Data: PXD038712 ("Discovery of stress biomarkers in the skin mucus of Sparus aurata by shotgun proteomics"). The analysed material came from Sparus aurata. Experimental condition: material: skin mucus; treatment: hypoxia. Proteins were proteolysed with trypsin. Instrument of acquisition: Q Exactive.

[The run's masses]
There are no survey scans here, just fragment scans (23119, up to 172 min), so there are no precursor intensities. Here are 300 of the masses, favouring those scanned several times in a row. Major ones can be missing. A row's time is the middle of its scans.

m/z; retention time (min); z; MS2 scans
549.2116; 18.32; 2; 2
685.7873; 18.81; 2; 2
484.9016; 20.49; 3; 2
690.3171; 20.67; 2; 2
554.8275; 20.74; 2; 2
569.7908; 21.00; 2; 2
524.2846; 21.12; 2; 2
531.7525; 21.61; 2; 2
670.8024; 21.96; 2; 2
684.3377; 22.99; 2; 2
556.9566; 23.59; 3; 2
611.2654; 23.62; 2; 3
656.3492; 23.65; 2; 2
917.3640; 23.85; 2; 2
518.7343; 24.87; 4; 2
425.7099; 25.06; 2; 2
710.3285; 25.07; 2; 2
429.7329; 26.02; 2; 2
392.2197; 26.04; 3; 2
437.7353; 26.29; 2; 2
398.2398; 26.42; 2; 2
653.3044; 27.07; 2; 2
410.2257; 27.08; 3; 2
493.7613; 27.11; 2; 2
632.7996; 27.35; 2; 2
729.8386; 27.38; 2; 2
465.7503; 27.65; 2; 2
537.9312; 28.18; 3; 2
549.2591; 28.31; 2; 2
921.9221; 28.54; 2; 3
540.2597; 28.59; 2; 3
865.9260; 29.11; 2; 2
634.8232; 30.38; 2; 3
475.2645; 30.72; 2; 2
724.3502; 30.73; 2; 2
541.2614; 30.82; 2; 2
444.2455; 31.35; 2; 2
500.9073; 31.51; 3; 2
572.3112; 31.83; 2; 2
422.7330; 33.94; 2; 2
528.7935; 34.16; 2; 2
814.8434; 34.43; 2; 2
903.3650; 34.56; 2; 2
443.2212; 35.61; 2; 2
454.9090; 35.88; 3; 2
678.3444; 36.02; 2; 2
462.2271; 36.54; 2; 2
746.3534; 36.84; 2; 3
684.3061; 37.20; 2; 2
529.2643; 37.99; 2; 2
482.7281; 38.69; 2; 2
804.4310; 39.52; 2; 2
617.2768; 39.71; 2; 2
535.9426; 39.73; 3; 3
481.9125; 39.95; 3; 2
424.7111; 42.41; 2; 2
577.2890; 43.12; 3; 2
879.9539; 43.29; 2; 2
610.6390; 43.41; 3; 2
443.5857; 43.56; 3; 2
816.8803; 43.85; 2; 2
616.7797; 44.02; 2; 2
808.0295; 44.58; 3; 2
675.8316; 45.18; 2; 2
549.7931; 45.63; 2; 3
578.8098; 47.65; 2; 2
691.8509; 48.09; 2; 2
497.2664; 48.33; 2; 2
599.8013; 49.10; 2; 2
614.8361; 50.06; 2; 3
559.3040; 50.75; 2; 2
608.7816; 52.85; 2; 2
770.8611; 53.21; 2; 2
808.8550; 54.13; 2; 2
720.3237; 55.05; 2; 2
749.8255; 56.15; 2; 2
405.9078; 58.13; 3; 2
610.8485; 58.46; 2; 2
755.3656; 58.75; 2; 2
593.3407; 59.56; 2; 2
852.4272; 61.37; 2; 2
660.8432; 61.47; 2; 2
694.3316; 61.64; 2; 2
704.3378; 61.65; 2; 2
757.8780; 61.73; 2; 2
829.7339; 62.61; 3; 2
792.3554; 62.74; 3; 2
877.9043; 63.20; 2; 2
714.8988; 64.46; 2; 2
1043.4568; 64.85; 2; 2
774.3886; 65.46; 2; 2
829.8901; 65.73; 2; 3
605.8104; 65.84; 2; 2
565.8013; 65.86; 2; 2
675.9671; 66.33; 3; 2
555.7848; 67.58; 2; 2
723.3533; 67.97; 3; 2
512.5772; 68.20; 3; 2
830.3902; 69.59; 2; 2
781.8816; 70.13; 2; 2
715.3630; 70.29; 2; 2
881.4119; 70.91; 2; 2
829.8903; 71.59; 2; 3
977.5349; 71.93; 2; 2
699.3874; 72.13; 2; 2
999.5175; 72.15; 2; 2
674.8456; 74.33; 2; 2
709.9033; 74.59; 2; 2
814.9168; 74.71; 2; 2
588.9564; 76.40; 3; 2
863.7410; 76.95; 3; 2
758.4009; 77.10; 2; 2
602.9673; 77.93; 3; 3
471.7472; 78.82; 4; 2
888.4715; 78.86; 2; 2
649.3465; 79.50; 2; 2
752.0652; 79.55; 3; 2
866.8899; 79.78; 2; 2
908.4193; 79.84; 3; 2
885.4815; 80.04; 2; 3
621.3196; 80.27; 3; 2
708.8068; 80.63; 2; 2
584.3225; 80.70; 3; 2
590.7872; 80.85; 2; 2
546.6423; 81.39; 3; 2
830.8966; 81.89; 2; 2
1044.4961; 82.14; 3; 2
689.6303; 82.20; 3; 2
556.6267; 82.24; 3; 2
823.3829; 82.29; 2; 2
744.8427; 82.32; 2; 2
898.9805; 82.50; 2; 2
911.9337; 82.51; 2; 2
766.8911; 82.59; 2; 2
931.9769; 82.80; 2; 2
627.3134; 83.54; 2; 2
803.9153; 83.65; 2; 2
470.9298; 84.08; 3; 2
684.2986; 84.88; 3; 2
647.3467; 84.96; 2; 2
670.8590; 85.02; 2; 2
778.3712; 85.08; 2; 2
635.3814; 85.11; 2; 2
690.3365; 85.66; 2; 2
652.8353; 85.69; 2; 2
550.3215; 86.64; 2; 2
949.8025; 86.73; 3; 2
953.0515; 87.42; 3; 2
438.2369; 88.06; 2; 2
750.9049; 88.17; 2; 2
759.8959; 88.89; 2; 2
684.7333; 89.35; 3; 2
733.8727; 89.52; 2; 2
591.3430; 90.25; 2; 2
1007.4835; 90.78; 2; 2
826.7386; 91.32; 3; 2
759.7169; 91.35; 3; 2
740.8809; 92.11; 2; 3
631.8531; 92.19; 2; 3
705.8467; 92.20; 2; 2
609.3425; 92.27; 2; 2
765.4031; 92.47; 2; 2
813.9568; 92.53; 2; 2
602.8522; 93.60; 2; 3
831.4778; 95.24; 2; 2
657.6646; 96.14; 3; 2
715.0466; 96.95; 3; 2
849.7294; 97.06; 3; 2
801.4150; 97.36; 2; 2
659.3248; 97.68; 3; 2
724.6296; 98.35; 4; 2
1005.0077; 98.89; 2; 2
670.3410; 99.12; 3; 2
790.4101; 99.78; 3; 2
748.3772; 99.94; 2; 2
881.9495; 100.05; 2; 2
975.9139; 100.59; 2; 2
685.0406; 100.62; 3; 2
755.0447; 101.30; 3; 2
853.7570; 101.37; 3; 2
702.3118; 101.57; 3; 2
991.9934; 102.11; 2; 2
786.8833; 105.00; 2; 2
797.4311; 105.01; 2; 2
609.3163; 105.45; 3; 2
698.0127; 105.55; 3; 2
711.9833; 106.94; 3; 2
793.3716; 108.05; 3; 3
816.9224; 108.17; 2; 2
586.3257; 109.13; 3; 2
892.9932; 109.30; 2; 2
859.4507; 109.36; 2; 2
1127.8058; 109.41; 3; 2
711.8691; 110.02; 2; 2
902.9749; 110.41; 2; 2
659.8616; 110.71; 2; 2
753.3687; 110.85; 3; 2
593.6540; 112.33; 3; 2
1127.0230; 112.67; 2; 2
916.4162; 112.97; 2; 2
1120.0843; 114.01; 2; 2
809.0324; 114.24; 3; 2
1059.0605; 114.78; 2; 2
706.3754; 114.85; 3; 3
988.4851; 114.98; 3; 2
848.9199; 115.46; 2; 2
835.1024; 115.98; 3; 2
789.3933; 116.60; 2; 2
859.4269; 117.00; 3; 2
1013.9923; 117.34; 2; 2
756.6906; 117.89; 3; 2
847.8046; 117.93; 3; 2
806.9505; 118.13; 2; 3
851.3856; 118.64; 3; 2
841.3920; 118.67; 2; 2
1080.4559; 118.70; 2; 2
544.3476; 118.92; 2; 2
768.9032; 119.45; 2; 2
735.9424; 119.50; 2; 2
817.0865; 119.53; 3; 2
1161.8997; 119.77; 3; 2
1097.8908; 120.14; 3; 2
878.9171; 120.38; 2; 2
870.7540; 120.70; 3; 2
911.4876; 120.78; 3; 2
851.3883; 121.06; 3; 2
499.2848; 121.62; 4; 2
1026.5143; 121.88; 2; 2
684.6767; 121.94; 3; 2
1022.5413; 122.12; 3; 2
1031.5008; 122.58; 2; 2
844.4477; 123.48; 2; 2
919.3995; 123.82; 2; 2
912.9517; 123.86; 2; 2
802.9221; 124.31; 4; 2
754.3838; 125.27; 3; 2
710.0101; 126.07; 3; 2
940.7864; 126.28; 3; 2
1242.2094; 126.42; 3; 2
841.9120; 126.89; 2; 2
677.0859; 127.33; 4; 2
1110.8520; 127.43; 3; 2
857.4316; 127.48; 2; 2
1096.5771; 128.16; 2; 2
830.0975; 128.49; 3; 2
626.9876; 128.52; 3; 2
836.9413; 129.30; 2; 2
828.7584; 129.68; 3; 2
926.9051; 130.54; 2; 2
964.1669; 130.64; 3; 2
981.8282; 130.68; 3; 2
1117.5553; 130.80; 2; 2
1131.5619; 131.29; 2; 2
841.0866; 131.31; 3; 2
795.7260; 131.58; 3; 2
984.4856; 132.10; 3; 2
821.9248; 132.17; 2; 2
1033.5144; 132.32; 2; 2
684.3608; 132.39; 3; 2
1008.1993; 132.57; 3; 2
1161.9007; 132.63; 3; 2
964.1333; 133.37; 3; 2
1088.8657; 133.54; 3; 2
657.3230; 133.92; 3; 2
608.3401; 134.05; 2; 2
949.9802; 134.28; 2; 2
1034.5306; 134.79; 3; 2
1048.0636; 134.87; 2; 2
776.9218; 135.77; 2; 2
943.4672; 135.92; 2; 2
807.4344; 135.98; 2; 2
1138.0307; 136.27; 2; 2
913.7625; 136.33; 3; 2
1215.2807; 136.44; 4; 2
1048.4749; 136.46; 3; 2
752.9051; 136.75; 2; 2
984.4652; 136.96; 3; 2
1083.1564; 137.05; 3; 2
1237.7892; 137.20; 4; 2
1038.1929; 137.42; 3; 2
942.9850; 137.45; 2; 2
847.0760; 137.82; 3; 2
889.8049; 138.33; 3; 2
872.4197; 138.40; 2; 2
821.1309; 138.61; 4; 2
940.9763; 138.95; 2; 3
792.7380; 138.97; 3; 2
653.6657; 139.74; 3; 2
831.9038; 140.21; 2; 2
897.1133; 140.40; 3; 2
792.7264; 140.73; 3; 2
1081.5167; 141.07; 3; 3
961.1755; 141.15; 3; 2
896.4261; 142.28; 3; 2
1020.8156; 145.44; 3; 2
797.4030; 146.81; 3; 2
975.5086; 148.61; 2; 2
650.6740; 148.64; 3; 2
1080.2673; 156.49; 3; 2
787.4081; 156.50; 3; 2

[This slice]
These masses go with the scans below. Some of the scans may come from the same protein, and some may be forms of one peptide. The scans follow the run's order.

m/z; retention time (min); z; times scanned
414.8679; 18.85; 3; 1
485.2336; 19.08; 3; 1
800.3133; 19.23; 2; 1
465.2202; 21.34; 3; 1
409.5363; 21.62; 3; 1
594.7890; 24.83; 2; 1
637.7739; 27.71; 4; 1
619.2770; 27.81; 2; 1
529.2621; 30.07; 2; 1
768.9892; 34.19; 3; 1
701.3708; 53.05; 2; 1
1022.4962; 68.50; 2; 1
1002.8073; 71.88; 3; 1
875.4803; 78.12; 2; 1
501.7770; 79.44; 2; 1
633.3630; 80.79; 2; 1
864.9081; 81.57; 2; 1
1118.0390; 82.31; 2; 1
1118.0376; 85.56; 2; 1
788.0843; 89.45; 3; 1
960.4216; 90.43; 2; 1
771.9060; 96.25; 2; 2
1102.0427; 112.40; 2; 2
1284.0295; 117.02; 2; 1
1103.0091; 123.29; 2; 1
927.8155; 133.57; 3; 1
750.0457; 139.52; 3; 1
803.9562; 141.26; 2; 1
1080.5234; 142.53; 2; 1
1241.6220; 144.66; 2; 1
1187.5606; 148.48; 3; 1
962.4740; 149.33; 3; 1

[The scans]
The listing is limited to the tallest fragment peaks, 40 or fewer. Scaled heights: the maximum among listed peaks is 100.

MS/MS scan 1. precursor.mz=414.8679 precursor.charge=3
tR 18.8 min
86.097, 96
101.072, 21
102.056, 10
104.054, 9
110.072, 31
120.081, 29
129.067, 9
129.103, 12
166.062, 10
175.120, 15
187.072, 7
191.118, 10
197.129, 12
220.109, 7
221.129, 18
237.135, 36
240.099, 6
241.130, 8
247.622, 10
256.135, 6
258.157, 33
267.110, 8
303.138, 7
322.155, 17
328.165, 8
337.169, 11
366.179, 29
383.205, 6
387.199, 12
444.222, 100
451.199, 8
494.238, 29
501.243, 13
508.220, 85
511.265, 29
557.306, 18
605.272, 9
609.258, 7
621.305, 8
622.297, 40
Proposed peptide: VHEQQLGEM[Oxidation]R (99%)
Fragment ions: 86.097 -> imm L/I, 101.072 -> imm Q, 102.056 -> imm E, 104.054 -> imm M, 110.072 -> imm H, 175.120 -> y1, 187.072 -> internal GE, 237.135 -> b2, 247.622 -> b4²⁺, 258.157 -> y2-CH4SO, 267.110 -> internal HE, 303.138 -> b5-NH3²⁺, 322.155 -> y2, 366.179 -> b3, 387.199 -> y3-CH4SO, 444.222 -> y4-CH4SO, 451.199 -> y3, 494.238 -> b4, 508.220 -> y4, 557.306 -> y5-CH4SO, 605.272 -> b5-NH3, 621.305 -> y5, 622.297 -> b5

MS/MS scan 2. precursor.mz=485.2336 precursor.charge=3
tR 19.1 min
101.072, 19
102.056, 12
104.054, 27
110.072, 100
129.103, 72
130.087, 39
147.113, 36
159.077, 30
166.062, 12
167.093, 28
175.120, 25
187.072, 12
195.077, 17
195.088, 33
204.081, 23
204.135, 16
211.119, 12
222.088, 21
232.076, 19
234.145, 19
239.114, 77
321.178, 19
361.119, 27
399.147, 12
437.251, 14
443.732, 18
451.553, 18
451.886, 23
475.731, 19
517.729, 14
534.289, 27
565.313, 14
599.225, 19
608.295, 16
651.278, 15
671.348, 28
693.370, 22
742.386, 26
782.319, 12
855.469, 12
Proposed peptide: THC[Carbamidomethyl]AEIAHNVSSK (99%)
Fragment ions: 102.056 -> imm E, 110.072 -> imm H, 129.103 -> y1-H2O, 130.087 -> y1-NH3, 147.113 -> y1, 204.081 -> internal C[Carbamidomethyl]A-CO, 211.119 -> a2, 232.076 -> internal C[Carbamidomethyl]A, 234.145 -> y2, 239.114 -> b2, 321.178 -> y3, 361.119 -> internal C[Carbamidomethyl]AE, 399.147 -> b3, 451.553 -> y12³⁺, 451.886 -> y12³⁺+i, 517.729 -> b9²⁺, 534.289 -> y5, 599.225 -> b5, 608.295 -> y11²⁺, 671.348 -> y6, 742.386 -> y7, 855.469 -> y8

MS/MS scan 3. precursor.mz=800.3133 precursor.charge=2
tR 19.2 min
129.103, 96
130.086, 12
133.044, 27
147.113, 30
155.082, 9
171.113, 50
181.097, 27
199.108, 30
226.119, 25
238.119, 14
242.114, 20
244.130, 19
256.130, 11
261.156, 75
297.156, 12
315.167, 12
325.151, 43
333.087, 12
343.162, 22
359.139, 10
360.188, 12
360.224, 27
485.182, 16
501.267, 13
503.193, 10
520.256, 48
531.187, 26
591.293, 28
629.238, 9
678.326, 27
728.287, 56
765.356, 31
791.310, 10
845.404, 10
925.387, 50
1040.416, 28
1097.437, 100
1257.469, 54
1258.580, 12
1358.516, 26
Proposed peptide: SGPTC[Carbamidomethyl]GDC[Carbamidomethyl]SSAC[Carbamidomethyl]VNK (99%)
Fragment ions: 129.103 -> y1-H2O, 130.086 -> y1-NH3, 133.044 -> imm C(cam), 147.113 -> y1, 155.082 -> internal GP, 171.113 -> internal PT-CO, 181.097 -> internal PT-H2O, 199.108 -> internal PT, 238.119 -> internal GPT-H2O, 242.114 -> b3, 244.130 -> y2-NH3, 256.130 -> internal GPT, 261.156 -> y2, 315.167 -> a4, 325.151 -> b4-H2O, 333.087 -> internal C[Carbamidomethyl]GD, 343.162 -> b4, 359.139 -> internal PTC[Carbamidomethyl], 360.224 -> y3, 485.182 -> b5-H2O, 503.193 -> b5, 520.256 -> y4, 531.187 -> internal PTC[Carbamidomethyl]GD, 591.293 -> y5, 629.238 -> y11²⁺, 678.326 -> y6, 728.287 -> y13²⁺, 765.356 -> y7, 791.310 -> prec-H2O²⁺, 925.387 -> y8, 1040.416 -> y9, 1097.437 -> y10, 1257.469 -> y11, 1358.516 -> y12

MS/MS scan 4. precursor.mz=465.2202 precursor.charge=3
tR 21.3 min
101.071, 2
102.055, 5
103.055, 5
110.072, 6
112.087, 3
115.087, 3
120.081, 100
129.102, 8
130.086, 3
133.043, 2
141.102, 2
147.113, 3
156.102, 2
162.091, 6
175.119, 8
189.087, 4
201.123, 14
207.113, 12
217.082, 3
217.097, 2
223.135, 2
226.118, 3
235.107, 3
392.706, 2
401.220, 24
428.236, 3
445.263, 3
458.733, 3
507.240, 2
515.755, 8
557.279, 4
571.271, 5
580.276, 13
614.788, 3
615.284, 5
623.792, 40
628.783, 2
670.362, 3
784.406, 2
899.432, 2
Proposed peptide: FSENDNLENRR (99%)
Fragment ions: 102.055 -> imm E, 112.087 -> imm R-NH3, 120.081 -> imm F, 175.119 -> y1, 189.087 -> internal SE-CO, 207.113 -> a2, 217.082 -> internal SE, 217.097 -> b2-H2O, 223.135 -> y3²⁺, 235.107 -> b2, 392.706 -> y6-NH3²⁺, 401.220 -> y6²⁺, 428.236 -> y3-NH3, 445.263 -> y3, 458.733 -> y7²⁺, 507.240 -> y8-NH3²⁺, 515.755 -> y8²⁺, 557.279 -> y4-NH3, 571.271 -> y9-H2O²⁺, 580.276 -> y9²⁺, 614.788 -> y10-H2O²⁺, 615.284 -> y10-NH3²⁺, 623.792 -> y10²⁺, 670.362 -> y5-NH3, 784.406 -> y6-NH3, 899.432 -> y7-NH3

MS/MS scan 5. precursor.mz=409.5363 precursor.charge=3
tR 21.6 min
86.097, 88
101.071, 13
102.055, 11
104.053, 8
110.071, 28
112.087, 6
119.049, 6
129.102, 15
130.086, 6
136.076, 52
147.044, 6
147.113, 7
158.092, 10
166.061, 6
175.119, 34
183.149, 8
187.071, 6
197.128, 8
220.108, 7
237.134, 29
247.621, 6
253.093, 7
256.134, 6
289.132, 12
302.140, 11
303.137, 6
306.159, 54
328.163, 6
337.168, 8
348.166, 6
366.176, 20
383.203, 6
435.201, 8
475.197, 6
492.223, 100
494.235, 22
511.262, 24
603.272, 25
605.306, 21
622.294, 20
Against scan 1, the neutral mass is about 15.99 Da lighter. Recurring here: scan 1's b2, b3, b4, b4²⁺, b5 and y1. Shifted by that mass: that scan's y2 to 306.159, y3 to 435.201, y4 to 492.223, y5 to 605.306.
Proposed peptide: VHEQQLGEMR (99%)
Fragment ions: 86.097 -> imm L/I, 101.071 -> imm Q, 102.055 -> imm E, 104.053 -> imm M, 110.071 -> imm H, 112.087 -> imm R-NH3, 158.092 -> y1-NH3, 175.119 -> y1, 187.071 -> internal GE, 237.134 -> b2, 247.621 -> b4²⁺, 289.132 -> y2-NH3, 303.137 -> b5-NH3²⁺, 306.159 -> y2, 348.166 -> b3-H2O, 366.176 -> b3, 435.201 -> y3, 475.197 -> y4-NH3, 492.223 -> y4, 494.235 -> b4, 605.306 -> y5, 622.294 -> b5

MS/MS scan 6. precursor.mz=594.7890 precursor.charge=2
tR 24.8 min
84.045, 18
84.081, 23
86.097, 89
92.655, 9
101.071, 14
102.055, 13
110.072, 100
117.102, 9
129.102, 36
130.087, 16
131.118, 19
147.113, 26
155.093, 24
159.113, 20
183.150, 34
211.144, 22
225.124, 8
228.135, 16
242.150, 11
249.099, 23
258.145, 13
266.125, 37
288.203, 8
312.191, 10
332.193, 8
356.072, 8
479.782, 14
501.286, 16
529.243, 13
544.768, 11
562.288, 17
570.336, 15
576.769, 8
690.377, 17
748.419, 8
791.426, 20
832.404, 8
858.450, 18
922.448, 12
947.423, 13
Proposed peptide: IQDAEENLEK (85%)
Fragment ions: 84.045 -> imm E-H2O, 84.081 -> imm K-NH3, 86.097 -> imm L/I, 101.071 -> imm Q, 102.055 -> imm E, 129.102 -> y1-H2O, 130.087 -> y1-NH3, 147.113 -> y1, 225.124 -> b2-NH3, 242.150 -> b2, 258.145 -> y2-H2O, 529.243 -> y9-H2O²⁺, 832.404 -> y7, 947.423 -> y8

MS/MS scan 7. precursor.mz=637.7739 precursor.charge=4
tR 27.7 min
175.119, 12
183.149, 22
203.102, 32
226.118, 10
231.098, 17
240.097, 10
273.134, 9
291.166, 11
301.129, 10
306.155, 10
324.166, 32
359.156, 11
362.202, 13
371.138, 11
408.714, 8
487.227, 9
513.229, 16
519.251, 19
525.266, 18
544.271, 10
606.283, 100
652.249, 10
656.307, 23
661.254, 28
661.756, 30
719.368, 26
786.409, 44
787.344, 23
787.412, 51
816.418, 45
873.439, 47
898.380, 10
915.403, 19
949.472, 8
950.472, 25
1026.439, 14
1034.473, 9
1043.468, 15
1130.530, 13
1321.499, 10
Proposed peptide: DKDSDKEDEDSGPPC[Carbamidomethyl]GPISTNER (90%)
Fragment ions: 175.119 -> y1, 226.118 -> b2-H2O, 359.156 -> b3, 408.714 -> y7²⁺, 519.251 -> y4, 606.283 -> y5, 652.249 -> b12-H2O²⁺, 661.254 -> b12²⁺, 661.756 -> b12²⁺+i, 719.368 -> y6, 816.418 -> y7, 873.439 -> y8, 1130.530 -> y10, 1321.499 -> b12
Likely also present: TEQQMMYAGSK (2+), giving 231.098 -> b2, 291.166 -> y3, 362.202 -> y4, 525.266 -> y5, 656.307 -> y6, 787.344 -> y7, 915.403 -> y8, 1043.468 -> y9

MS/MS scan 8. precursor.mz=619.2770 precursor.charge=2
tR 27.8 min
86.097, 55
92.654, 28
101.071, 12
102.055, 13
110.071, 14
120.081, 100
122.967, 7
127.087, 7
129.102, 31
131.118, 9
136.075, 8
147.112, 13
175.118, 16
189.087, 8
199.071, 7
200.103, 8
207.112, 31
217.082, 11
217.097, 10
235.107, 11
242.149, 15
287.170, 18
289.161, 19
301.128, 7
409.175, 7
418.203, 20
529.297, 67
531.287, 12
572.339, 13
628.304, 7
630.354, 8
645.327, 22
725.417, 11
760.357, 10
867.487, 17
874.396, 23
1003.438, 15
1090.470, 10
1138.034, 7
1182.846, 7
Compared with scan 4, the neutral mass is about 156.10 Da lighter. The peaks in common include that scan's b2 and y1. Moved by the same mass: that scan's y3 to 289.161 (y2 here).
Proposed peptide: FSENDNLENR (99%)
Fragment ions: 86.097 -> imm L/I, 102.055 -> imm E, 120.081 -> imm F, 175.118 -> y1, 189.087 -> internal SE-CO, 199.071 -> internal SE-H2O, 207.112 -> a2, 217.082 -> internal SE, 217.097 -> b2-H2O, 235.107 -> b2, 289.161 -> y2, 418.203 -> y3, 531.287 -> y4, 628.304 -> y5-NH3, 645.327 -> y5, 760.357 -> y6, 874.396 -> y7, 1003.438 -> y8, 1090.470 -> y9

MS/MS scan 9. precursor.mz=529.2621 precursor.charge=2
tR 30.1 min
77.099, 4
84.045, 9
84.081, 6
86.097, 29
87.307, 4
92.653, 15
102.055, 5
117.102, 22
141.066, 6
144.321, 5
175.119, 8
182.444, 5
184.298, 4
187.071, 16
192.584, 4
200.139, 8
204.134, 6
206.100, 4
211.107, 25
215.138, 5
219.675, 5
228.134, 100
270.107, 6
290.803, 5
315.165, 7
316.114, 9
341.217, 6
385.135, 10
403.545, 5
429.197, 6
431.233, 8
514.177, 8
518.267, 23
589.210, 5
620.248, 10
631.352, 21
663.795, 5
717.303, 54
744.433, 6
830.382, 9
Proposed peptide: VQIPGDDEGK (90%)
Fragment ions: 84.045 -> imm E-H2O, 84.081 -> imm K-NH3, 86.097 -> imm L/I, 102.055 -> imm E, 187.071 -> internal EG, 200.139 -> a2, 204.134 -> y2, 211.107 -> b2-NH3, 228.134 -> b2, 270.107 -> internal PGD, 315.165 -> y3-H2O, 341.217 -> b3, 385.135 -> internal PGDD, 514.177 -> internal PGDDE, 620.248 -> y6, 717.303 -> y7, 830.382 -> y8

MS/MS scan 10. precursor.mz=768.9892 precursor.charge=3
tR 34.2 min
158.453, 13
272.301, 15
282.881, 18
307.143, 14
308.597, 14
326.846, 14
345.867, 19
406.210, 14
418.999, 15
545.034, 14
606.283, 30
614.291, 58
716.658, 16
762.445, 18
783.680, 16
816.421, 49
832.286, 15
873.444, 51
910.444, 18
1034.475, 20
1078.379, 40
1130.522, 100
Relative to scan 7, the neutral mass is about 243.12 Da lighter. Shared peaks include scan 7's y5, y7, y8 and y10. Shifted by that mass: scan 7's b12 to 1078.379 (b10 here).
Proposed peptide: DSDKEDEDSGPPC[Carbamidomethyl]GPISTNER (90%)
Fragment ions: 606.283 -> y5, 614.291 -> y11²⁺, 816.421 -> y7, 873.444 -> y8, 1078.379 -> b10, 1130.522 -> y10

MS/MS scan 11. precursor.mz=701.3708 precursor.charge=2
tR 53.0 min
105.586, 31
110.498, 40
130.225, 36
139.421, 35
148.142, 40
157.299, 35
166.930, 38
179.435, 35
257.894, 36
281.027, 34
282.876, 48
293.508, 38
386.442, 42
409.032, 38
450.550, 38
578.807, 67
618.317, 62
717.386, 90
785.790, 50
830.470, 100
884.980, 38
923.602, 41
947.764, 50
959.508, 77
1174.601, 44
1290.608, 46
Proposed peptide: LNNTEIVEQVSR (90%)
Fragment ions: 618.317 -> y5, 717.386 -> y6, 830.470 -> y7, 959.508 -> y8, 1174.601 -> y10

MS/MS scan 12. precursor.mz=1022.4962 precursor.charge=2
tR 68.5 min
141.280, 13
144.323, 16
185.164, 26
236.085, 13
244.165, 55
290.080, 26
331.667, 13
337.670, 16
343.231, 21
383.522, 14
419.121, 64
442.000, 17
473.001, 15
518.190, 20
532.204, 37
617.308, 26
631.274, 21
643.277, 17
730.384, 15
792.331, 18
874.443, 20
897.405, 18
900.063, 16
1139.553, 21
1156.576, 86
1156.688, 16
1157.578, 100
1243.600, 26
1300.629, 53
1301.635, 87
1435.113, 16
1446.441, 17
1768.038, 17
Proposed peptide: IVC[Carbamidomethyl]EELGSPANSAVNC[Carbamidomethyl]VPK (90%)
Fragment ions: 185.164 -> a2, 244.165 -> y2, 343.231 -> y3, 419.121 -> internal C[Carbamidomethyl]EE, 518.190 -> internal VC[Carbamidomethyl]EE, 532.204 -> internal C[Carbamidomethyl]EEL, 617.308 -> y5, 631.274 -> b5, 874.443 -> y8, 1139.553 -> y11-NH3, 1156.576 -> y11, 1157.578 -> y11+i, 1243.600 -> y12, 1300.629 -> y13

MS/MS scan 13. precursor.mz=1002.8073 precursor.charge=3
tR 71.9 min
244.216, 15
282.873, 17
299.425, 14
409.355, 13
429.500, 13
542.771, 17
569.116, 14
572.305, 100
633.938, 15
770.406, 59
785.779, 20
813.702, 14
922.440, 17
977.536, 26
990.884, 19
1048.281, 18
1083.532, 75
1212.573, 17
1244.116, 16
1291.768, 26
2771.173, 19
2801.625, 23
Proposed peptide: unidentified

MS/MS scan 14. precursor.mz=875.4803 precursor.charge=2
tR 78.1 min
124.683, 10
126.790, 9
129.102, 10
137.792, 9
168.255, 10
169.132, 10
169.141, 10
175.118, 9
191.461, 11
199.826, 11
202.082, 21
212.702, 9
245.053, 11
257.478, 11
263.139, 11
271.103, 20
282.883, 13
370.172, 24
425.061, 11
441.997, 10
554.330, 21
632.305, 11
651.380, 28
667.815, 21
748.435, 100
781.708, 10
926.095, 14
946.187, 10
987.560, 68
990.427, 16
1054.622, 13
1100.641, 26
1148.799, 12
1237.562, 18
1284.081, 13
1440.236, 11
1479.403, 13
Proposed peptide: NSSVYVLPAAPPPPVNK (90%)
Fragment ions: 129.102 -> y1-H2O, 202.082 -> b2, 263.139 -> internal VY, 271.103 -> b3-H2O, 370.172 -> b4-H2O, 554.330 -> y5, 632.305 -> b6-H2O, 651.380 -> y6, 748.435 -> y7, 987.560 -> y10, 1100.641 -> y11

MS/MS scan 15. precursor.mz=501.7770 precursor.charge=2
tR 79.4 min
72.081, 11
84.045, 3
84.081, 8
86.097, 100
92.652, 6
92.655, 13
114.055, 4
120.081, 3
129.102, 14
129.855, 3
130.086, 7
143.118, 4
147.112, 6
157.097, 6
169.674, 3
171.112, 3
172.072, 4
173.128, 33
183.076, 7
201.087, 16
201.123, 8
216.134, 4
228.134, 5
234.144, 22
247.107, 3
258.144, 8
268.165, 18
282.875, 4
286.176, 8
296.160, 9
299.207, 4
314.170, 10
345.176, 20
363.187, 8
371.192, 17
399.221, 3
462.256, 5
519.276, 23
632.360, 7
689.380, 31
Proposed peptide: [Acetyl]-ASLGIGVESK (99%)
Fragment ions: 72.081 -> imm V, 84.045 -> imm E-H2O, 84.081 -> imm K-NH3, 86.097 -> imm L/I, 114.055 -> b1, 129.102 -> y1-H2O, 130.086 -> y1-NH3, 143.118 -> internal LG-CO, 147.112 -> y1, 157.097 -> internal GV, 171.112 -> internal LG, 173.128 -> internal SL-CO, 183.076 -> b2-H2O, 201.087 -> b2, 201.123 -> internal SL, 216.134 -> y2-H2O, 228.134 -> internal GIG, 234.144 -> y2, 258.144 -> internal SLG, 286.176 -> a3, 296.160 -> b3-H2O, 314.170 -> b3, 345.176 -> y3-H2O, 363.187 -> y3, 371.192 -> b4, 399.221 -> internal IGVE, 462.256 -> y4, 519.276 -> y5, 632.360 -> y6, 689.380 -> y7

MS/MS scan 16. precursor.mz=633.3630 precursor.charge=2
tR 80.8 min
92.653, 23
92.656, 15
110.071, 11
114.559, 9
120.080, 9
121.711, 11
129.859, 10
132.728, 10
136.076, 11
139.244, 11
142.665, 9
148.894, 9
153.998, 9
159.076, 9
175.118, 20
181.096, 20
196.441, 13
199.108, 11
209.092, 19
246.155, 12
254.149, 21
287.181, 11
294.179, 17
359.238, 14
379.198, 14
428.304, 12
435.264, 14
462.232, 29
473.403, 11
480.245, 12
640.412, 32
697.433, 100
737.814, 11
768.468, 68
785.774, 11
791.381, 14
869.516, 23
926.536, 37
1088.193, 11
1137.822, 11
Proposed peptide: EPLGTAGPLALAR (99%)
Fragment ions: 159.076 -> internal GT, 175.118 -> y1, 199.108 -> a2, 209.092 -> b2-H2O, 246.155 -> y2, 359.238 -> y3, 379.198 -> b4-H2O, 435.264 -> y9²⁺, 480.245 -> b5-H2O, 640.412 -> y6, 697.433 -> y7, 768.468 -> y8, 869.516 -> y9, 926.536 -> y10

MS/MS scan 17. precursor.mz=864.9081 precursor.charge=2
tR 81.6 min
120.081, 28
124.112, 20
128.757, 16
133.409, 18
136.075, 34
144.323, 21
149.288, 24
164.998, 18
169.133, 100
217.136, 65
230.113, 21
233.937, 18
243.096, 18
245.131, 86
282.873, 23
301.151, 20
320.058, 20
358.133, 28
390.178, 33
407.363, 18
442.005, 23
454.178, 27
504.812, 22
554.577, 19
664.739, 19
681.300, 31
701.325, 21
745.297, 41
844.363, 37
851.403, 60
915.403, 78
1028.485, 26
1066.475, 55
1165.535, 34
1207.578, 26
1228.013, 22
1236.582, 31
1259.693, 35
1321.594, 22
Proposed peptide: LMVDGNAIAVYQC[Carbamidomethyl]M[Oxidation]K (90%)
Fragment ions: 136.075 -> imm Y, 217.136 -> a2, 245.131 -> b2, 358.133 -> internal DGNA, 390.178 -> y3-CH4SO, 454.178 -> y3, 681.300 -> y5-CH4SO, 701.325 -> b7, 745.297 -> y5, 844.363 -> y6, 851.403 -> y7-CH4SO, 915.403 -> y7, 1028.485 -> y8

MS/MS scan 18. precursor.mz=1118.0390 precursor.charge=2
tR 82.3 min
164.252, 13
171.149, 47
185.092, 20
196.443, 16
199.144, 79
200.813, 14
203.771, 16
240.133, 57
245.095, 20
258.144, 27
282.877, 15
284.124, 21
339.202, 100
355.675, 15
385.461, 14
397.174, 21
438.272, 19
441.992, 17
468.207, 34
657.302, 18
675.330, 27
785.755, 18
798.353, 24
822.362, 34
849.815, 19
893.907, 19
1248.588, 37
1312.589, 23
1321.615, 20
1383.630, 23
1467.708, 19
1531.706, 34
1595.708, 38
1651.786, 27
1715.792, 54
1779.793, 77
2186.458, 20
Proposed peptide: VVVSAPSPDAPM[Oxidation]FVM[Oxidation]GVNEEK (90%)
Fragment ions: 171.149 -> a2, 199.144 -> b2, 258.144 -> y2-H2O, 284.124 -> internal PDA, 397.174 -> internal PSPD, 438.272 -> b5-H2O, 468.207 -> internal PSPDA, 675.330 -> y6, 798.353 -> y14²⁺, 822.362 -> y7, 1248.588 -> y11-CH4SO, 1312.589 -> y11, 1383.630 -> y12, 1531.706 -> y14-CH4SO, 1595.708 -> y14, 1715.792 -> y16-CH4SO, 1779.793 -> y16

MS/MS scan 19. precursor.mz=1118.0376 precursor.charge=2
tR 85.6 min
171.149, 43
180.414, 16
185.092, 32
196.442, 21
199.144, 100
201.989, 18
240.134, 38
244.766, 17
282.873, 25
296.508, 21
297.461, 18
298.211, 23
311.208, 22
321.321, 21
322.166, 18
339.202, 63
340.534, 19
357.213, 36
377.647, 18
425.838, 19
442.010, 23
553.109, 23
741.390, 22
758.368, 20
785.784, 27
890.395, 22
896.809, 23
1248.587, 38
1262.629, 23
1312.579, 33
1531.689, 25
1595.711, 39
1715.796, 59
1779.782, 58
Same precursor as scan 18, but 3 min later. The peaks in common include that scan's b2, y11, y14 and y16.
Proposed peptide: VVVSAPSPDAPM[Oxidation]FVM[Oxidation]GVNEEK (90%)
Fragment ions: 171.149 -> a2, 199.144 -> b2, 298.211 -> b3, 357.213 -> internal VVSA, 758.368 -> y7-CH4SO, 890.395 -> y16²⁺, 1248.587 -> y11-CH4SO, 1312.579 -> y11, 1595.711 -> y14, 1715.796 -> y16-CH4SO, 1779.782 -> y16

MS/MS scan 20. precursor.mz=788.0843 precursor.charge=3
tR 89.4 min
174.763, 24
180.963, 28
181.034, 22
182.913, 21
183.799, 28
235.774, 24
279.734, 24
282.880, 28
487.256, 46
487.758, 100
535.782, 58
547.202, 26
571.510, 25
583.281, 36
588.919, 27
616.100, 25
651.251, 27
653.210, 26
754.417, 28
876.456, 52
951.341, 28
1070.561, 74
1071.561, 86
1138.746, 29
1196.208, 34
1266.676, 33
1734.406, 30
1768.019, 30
Proposed peptide: PTQQQPTLTTPVPPPAEYQLR (90%)
Fragment ions: 487.256 -> y8²⁺, 535.782 -> y9²⁺, 583.281 -> b5, 876.456 -> y7, 1070.561 -> y9, 1071.561 -> y9+i, 1266.676 -> y11

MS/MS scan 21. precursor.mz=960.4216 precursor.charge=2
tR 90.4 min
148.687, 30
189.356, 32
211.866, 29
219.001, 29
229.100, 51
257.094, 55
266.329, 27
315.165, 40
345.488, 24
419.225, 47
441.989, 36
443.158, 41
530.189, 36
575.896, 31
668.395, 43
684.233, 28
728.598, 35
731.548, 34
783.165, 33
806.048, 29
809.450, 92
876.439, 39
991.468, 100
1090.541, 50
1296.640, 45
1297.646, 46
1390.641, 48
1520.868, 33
Proposed peptide: C[Pyro-carbamidomethyl]IEGSGDQVDTNELSGGAK (40%)
Fragment ions: 229.100 -> a2, 257.094 -> b2, 315.165 -> y4-NH3, 419.225 -> y5, 443.158 -> b4, 530.189 -> b5, 684.233 -> b7-H2O, 876.439 -> y9, 991.468 -> y10, 1090.541 -> y11, 1390.641 -> y14

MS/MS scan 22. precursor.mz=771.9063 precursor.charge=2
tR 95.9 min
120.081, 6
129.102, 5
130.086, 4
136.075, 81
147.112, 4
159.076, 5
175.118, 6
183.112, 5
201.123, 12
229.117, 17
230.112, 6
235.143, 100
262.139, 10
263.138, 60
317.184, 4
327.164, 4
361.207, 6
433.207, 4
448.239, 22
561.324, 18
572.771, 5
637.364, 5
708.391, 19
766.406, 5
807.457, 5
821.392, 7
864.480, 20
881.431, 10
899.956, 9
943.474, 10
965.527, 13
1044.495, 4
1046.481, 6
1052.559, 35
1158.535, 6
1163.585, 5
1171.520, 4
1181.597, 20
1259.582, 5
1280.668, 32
Proposed peptide: YVVESTGVFLSVDK (99%)
Fragment ions: 120.081 -> imm F, 129.102 -> y1-H2O, 130.086 -> y1-NH3, 136.075 -> imm Y, 147.112 -> y1, 159.076 -> internal TG, 183.112 -> internal LS-H2O, 201.123 -> internal LS, 229.117 -> internal VE, 235.143 -> a2, 262.139 -> y2, 263.138 -> b2, 361.207 -> y3, 448.239 -> y4, 561.324 -> y5, 708.391 -> y6, 807.457 -> y7, 864.480 -> y8, 965.527 -> y9, 1052.559 -> y10, 1163.585 -> y11-H2O, 1181.597 -> y11, 1280.668 -> y12

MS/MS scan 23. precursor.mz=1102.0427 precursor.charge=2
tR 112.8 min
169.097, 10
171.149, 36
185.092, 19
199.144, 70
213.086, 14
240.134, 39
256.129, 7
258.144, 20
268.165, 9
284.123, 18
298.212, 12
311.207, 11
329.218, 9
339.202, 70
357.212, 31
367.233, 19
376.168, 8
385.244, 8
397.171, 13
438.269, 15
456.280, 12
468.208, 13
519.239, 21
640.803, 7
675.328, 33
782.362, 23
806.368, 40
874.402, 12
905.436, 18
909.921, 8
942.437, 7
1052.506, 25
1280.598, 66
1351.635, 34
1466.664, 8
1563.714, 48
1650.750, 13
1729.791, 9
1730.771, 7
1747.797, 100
Against scan 19, the neutral mass is about 31.99 Da lighter. The peaks in common include that scan's b2 and b3. Shifted by that mass, divided by the ion's charge: that scan's y11 to 1280.598, y14 to 1563.714, y16 to 1747.797, y16²⁺ to 874.402.
Proposed peptide: VVVSAPSPDAPMFVMGVNEEK (99%)
Fragment ions: 169.097 -> internal AP, 171.149 -> a2, 185.092 -> internal PS, 199.144 -> b2, 213.086 -> internal PD, 256.129 -> internal SAP, 258.144 -> y2-H2O, 284.123 -> internal PDA, 298.212 -> b3, 357.212 -> internal VVSA, 367.233 -> b4-H2O, 376.168 -> internal PMF, 385.244 -> b4, 397.171 -> internal PSPD, 438.269 -> b5-H2O, 456.280 -> b5, 468.208 -> internal PSPDA, 519.239 -> y4, 640.803 -> y11²⁺, 675.328 -> y6, 782.362 -> y14²⁺, 806.368 -> y7, 874.402 -> y16²⁺, 905.436 -> y8, 909.921 -> y17²⁺, 1052.506 -> y9, 1280.598 -> y11, 1351.635 -> y12, 1466.664 -> y13, 1563.714 -> y14, 1650.750 -> y15, 1729.791 -> y16-H2O, 1730.771 -> y16-NH3, 1747.797 -> y16

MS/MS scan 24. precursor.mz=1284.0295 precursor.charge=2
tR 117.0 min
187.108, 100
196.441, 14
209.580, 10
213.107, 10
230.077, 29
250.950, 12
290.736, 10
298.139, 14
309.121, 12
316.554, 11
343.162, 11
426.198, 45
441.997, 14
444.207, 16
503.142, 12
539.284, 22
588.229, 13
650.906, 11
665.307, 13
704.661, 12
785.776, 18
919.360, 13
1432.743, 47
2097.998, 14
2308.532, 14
Proposed peptide: DNLTLWTSDSC[Carbamidomethyl]QADGEDSEQQPA (60%)
Fragment ions: 187.108 -> y2, 230.077 -> b2, 298.139 -> y3-NH3, 343.162 -> b3, 426.198 -> b4-H2O, 444.207 -> b4, 539.284 -> b5-H2O

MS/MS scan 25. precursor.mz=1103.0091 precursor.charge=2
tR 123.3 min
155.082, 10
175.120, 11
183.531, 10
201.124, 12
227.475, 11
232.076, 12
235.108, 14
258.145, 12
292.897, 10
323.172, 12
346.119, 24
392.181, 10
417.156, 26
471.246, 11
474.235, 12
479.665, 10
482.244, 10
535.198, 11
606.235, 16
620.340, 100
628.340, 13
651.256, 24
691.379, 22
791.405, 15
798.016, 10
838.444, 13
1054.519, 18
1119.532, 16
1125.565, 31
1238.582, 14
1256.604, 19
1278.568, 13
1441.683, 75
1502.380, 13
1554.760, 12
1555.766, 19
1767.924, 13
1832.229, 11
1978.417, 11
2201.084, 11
Proposed peptide: YAAC[Carbamidomethyl]NAIGQMATDFAPTFQK (90%)
Fragment ions: 232.076 -> internal AC[Carbamidomethyl], 235.108 -> b2, 258.145 -> y2-NH3, 346.119 -> internal AC[Carbamidomethyl]N, 417.156 -> internal AAC[Carbamidomethyl]N, 474.235 -> internal PTFQ, 620.340 -> y5, 651.256 -> b6, 691.379 -> y6, 838.444 -> y7, 1054.519 -> y9, 1125.565 -> y10, 1238.582 -> y11-H2O, 1256.604 -> y11, 1441.683 -> y13, 1554.760 -> y14, 1555.766 -> y14+i

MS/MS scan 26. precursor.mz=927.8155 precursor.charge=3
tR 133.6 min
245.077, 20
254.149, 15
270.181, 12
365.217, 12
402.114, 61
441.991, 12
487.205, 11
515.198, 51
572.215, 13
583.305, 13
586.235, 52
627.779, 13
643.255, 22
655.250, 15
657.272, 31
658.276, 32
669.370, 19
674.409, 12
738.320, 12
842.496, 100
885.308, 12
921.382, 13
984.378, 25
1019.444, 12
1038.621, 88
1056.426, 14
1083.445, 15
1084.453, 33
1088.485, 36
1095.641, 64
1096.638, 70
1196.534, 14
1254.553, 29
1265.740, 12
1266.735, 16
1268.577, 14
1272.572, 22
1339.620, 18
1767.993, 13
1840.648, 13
Proposed peptide: VVAYHVSGC[Carbamidomethyl]DPSIMGIGPVPAITEALK (90%)
Fragment ions: 254.149 -> internal GPV, 270.181 -> b3, 365.217 -> internal PVPA, 583.305 -> internal PAITEA, 627.779 -> b12-H2O²⁺, 669.370 -> b6, 674.409 -> y6, 842.496 -> y8, 1038.621 -> y10, 1088.485 -> b10, 1095.641 -> y11, 1096.638 -> y11+i, 1254.553 -> b12-H2O, 1265.740 -> y13, 1266.735 -> y13+i, 1272.572 -> b12

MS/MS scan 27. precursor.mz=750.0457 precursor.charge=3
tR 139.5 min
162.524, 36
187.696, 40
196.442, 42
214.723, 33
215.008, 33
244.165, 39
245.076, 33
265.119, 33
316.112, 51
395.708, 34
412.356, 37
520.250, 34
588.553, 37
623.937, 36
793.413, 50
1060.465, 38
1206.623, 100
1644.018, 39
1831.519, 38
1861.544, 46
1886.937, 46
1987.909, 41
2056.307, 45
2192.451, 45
Proposed peptide: DEAVTPQTSLPDVQGFQFLR (60%)
Fragment ions: 245.076 -> b2, 316.112 -> b3, 1206.623 -> y10

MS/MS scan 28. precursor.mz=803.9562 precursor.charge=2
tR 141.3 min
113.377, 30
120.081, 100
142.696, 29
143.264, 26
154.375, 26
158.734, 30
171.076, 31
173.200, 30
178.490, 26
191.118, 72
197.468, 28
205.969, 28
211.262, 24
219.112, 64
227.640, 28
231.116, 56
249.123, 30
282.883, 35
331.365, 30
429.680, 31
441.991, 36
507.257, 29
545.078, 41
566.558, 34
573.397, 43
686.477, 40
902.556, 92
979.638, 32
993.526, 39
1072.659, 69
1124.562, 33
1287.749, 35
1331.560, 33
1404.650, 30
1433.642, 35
Proposed peptide: AFTSQGLSELSLLLK (90%)
Fragment ions: 120.081 -> imm F, 191.118 -> a2, 219.112 -> b2, 573.397 -> y5, 686.477 -> y6, 902.556 -> y8, 1072.659 -> y10, 1287.749 -> y12

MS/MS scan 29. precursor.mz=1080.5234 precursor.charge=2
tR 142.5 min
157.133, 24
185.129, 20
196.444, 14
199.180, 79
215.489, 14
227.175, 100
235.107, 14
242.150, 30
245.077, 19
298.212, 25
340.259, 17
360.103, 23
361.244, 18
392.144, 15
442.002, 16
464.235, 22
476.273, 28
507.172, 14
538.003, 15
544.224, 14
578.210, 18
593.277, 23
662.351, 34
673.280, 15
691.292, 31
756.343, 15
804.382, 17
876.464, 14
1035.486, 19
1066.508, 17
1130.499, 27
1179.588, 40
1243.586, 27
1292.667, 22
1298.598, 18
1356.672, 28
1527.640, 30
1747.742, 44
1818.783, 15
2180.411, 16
Proposed peptide: ALDEDFIILNLM[Oxidation]YETTDK (99%)
Fragment ions: 157.133 -> a2, 185.129 -> b2, 340.259 -> internal IIL, 360.103 -> internal DED, 392.144 -> internal EDF, 464.235 -> y4, 507.172 -> internal DEDF, 544.224 -> b5, 593.277 -> y5, 673.280 -> b6-H2O, 691.292 -> b6, 756.343 -> y6, 804.382 -> b7, 1066.508 -> y9-CH4SO, 1130.499 -> y9, 1179.588 -> y10-CH4SO, 1243.586 -> y10, 1292.667 -> y11-CH4SO, 1356.672 -> y11

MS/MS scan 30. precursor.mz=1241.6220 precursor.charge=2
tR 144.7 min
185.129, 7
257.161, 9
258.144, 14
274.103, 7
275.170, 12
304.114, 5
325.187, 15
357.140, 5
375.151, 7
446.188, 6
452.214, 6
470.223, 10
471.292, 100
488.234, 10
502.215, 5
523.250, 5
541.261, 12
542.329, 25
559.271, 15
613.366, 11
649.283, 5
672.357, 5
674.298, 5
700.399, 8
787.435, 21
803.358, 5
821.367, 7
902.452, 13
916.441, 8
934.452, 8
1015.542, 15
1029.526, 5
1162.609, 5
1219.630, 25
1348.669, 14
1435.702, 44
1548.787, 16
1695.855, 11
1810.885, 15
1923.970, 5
Proposed peptide: IATSDALDFLSEGFLDSSAAPVQK (75%)
Fragment ions: 185.129 -> b2, 257.161 -> y2-H2O, 258.144 -> y2-NH3, 274.103 -> internal SDA, 275.170 -> y2, 304.114 -> internal TSD, 325.187 -> internal PVQ, 375.151 -> internal ATSD, 470.223 -> b5-H2O, 471.292 -> y4, 488.234 -> b5, 541.261 -> b6-H2O, 542.329 -> y5, 559.271 -> b6, 613.366 -> y6, 672.357 -> b7, 700.399 -> y7, 787.435 -> y8, 902.452 -> y9, 916.441 -> b9-H2O, 934.452 -> b9, 1015.542 -> y10, 1029.526 -> b10-H2O, 1162.609 -> y11, 1219.630 -> y12, 1348.669 -> y13, 1435.702 -> y14, 1548.787 -> y15, 1695.855 -> y16, 1810.885 -> y17, 1923.970 -> y18

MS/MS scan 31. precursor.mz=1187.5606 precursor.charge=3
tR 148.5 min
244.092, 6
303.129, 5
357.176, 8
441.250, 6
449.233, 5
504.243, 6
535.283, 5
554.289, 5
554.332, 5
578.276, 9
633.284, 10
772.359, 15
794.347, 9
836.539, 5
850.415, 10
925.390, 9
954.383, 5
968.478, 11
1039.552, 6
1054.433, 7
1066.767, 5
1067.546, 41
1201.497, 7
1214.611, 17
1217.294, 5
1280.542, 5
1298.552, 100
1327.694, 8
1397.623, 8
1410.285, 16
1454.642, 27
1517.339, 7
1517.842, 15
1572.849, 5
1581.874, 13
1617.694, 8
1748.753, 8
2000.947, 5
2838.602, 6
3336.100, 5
Proposed peptide: SAIRDDNPVVFLENELMYGVPFEMSEESQSK (99%)
Fragment ions: 244.092 -> internal EN, 303.129 -> internal SQS, 357.176 -> internal LEN, 449.233 -> y4, 504.243 -> internal FLEN, 578.276 -> y5, 772.359 -> b7, 794.347 -> y7, 850.415 -> b15²⁺, 925.390 -> y8, 968.478 -> b9, 1039.552 -> a10, 1054.433 -> y9, 1067.546 -> b10, 1201.497 -> y10, 1214.611 -> b11, 1280.542 -> y11-H2O, 1298.552 -> y11, 1327.694 -> b12, 1397.623 -> y12, 1454.642 -> y13, 1617.694 -> y14, 1748.753 -> y15

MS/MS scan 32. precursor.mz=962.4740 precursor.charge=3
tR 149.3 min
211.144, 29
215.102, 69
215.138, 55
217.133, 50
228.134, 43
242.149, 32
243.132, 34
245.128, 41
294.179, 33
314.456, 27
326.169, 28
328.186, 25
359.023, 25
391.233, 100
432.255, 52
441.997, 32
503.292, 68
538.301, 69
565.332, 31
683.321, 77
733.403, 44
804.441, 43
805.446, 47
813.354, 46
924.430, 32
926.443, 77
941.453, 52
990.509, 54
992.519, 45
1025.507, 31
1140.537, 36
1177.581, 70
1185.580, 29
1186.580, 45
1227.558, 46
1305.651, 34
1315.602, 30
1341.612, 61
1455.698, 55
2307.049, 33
Proposed peptide: ELLNIDNEPFFVLNSDVIC[Carbamidomethyl]DFPFK (99%)
Fragment ions: 215.102 -> internal DV, 215.138 -> a2, 217.133 -> internal PF-CO, 228.134 -> internal LN, 243.132 -> b2, 245.128 -> internal PF, 294.179 -> y2, 328.186 -> internal DVI, 391.233 -> y3, 538.301 -> y4, 565.332 -> b5-H2O, 813.354 -> y6, 924.430 -> b8-NH3, 926.443 -> y7, 941.453 -> b8, 1025.507 -> y8, 1140.537 -> y9, 1185.580 -> b10, 1227.558 -> y10, 1315.602 -> b11-NH3, 1341.612 -> y11

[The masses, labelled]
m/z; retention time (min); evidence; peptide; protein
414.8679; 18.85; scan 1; VHEQQLGEM[Oxidation]R; MYH9
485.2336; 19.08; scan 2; THC[Carbamidomethyl]AEIAHNVSSK; rpl32
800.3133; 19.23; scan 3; SGPTC[Carbamidomethyl]GDC[Carbamidomethyl]SSAC[Carbamidomethyl]VNK; CRISP3
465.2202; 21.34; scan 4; FSENDNLENRR; PARP3
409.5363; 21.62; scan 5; VHEQQLGEMR; MYH9
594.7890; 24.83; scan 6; IQDAEENLEK; Myosin tail domain-containing protein (A0A671VLB5)
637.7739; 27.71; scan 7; DKDSDKEDEDSGPPC[Carbamidomethyl]GPISTNER; PSME1
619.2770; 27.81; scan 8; FSENDNLENR; PARP3
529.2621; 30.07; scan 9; VQIPGDDEGK; Ig-like domain-containing protein (A0A671WZ22)
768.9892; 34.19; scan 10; DSDKEDEDSGPPC[Carbamidomethyl]GPISTNER; PSME1
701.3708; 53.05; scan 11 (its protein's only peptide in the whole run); LNNTEIVEQVSR; BTK (rests on one peptide)
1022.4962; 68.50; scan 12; IVC[Carbamidomethyl]EELGSPANSAVNC[Carbamidomethyl]VPK; efcab7
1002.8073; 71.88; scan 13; unassigned; -
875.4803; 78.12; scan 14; NSSVYVLPAAPPPPVNK; asap2b
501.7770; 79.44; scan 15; [Acetyl]-ASLGIGVESK; PSME1
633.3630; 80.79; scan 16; EPLGTAGPLALAR; GMPPB
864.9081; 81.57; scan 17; LMVDGNAIAVYQC[Carbamidomethyl]M[Oxidation]K; GAPDHS
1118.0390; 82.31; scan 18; VVVSAPSPDAPM[Oxidation]FVM[Oxidation]GVNEEK; GAPDHS
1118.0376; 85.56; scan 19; VVVSAPSPDAPM[Oxidation]FVM[Oxidation]GVNEEK; GAPDHS
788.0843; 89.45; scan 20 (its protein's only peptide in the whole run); PTQQQPTLTTPVPPPAEYQLR; BABAM1 (rests on one peptide)
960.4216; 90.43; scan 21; C[Pyro-carbamidomethyl]IEGSGDQVDTNELSGGAK (only a guess); DNM2, if the peptide is right
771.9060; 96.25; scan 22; YVVESTGVFLSVDK; GAPDHS
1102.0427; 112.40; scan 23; VVVSAPSPDAPMFVMGVNEEK; GAPDHS
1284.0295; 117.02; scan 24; DNLTLWTSDSC[Carbamidomethyl]QADGEDSEQQPA (uncertain); ywhaz, if the peptide is right
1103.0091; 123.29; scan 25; YAAC[Carbamidomethyl]NAIGQMATDFAPTFQK; IPO5
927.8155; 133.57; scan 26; VVAYHVSGC[Carbamidomethyl]DPSIMGIGPVPAITEALK; ACAA2
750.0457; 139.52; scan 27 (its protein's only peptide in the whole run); DEAVTPQTSLPDVQGFQFLR (uncertain); Si:dkey-267n13.1 (A0A671UJQ7), if the peptide is right (rests on one peptide)
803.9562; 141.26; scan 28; AFTSQGLSELSLLLK; BZW1
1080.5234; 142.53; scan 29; ALDEDFIILNLM[Oxidation]YETTDK; AGR2
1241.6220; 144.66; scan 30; IATSDALDFLSEGFLDSSAAPVQK (uncertain); -
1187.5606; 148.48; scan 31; SAIRDDNPVVFLENELMYGVPFEMSEESQSK; PDHB
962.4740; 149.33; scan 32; ELLNIDNEPFFVLNSDVIC[Carbamidomethyl]DFPFK; GMPPB

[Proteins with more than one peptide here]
- Scans 4 and 8: 2 peptides of Poly [ADP-ribose] polymerase (PARP3, A0A671UE98). These scans cover residues 385-395 of its 545 residues.
- Scans 7, 10 and 15: 3 peptides of Proteasome activator complex subunit 1 (PSME1, A0A671VJZ2). These scans cover residues 2-11 and 88-110 of its 250 residues.
- Scans 16 and 32: 2 peptides of mannose-1-phosphate guanylyltransferase (GMPPB, A0A671XWE4). These scans cover residues 87-123 of its 365 residues.
- Scans 17, 18, 19, 22 and 23: 3 peptides of Glyceraldehyde-3-phosphate dehydrogenase (GAPDHS, A0A671WFH9). These scans cover residues 66-80, 93-106 and 118-138 of its 335 residues.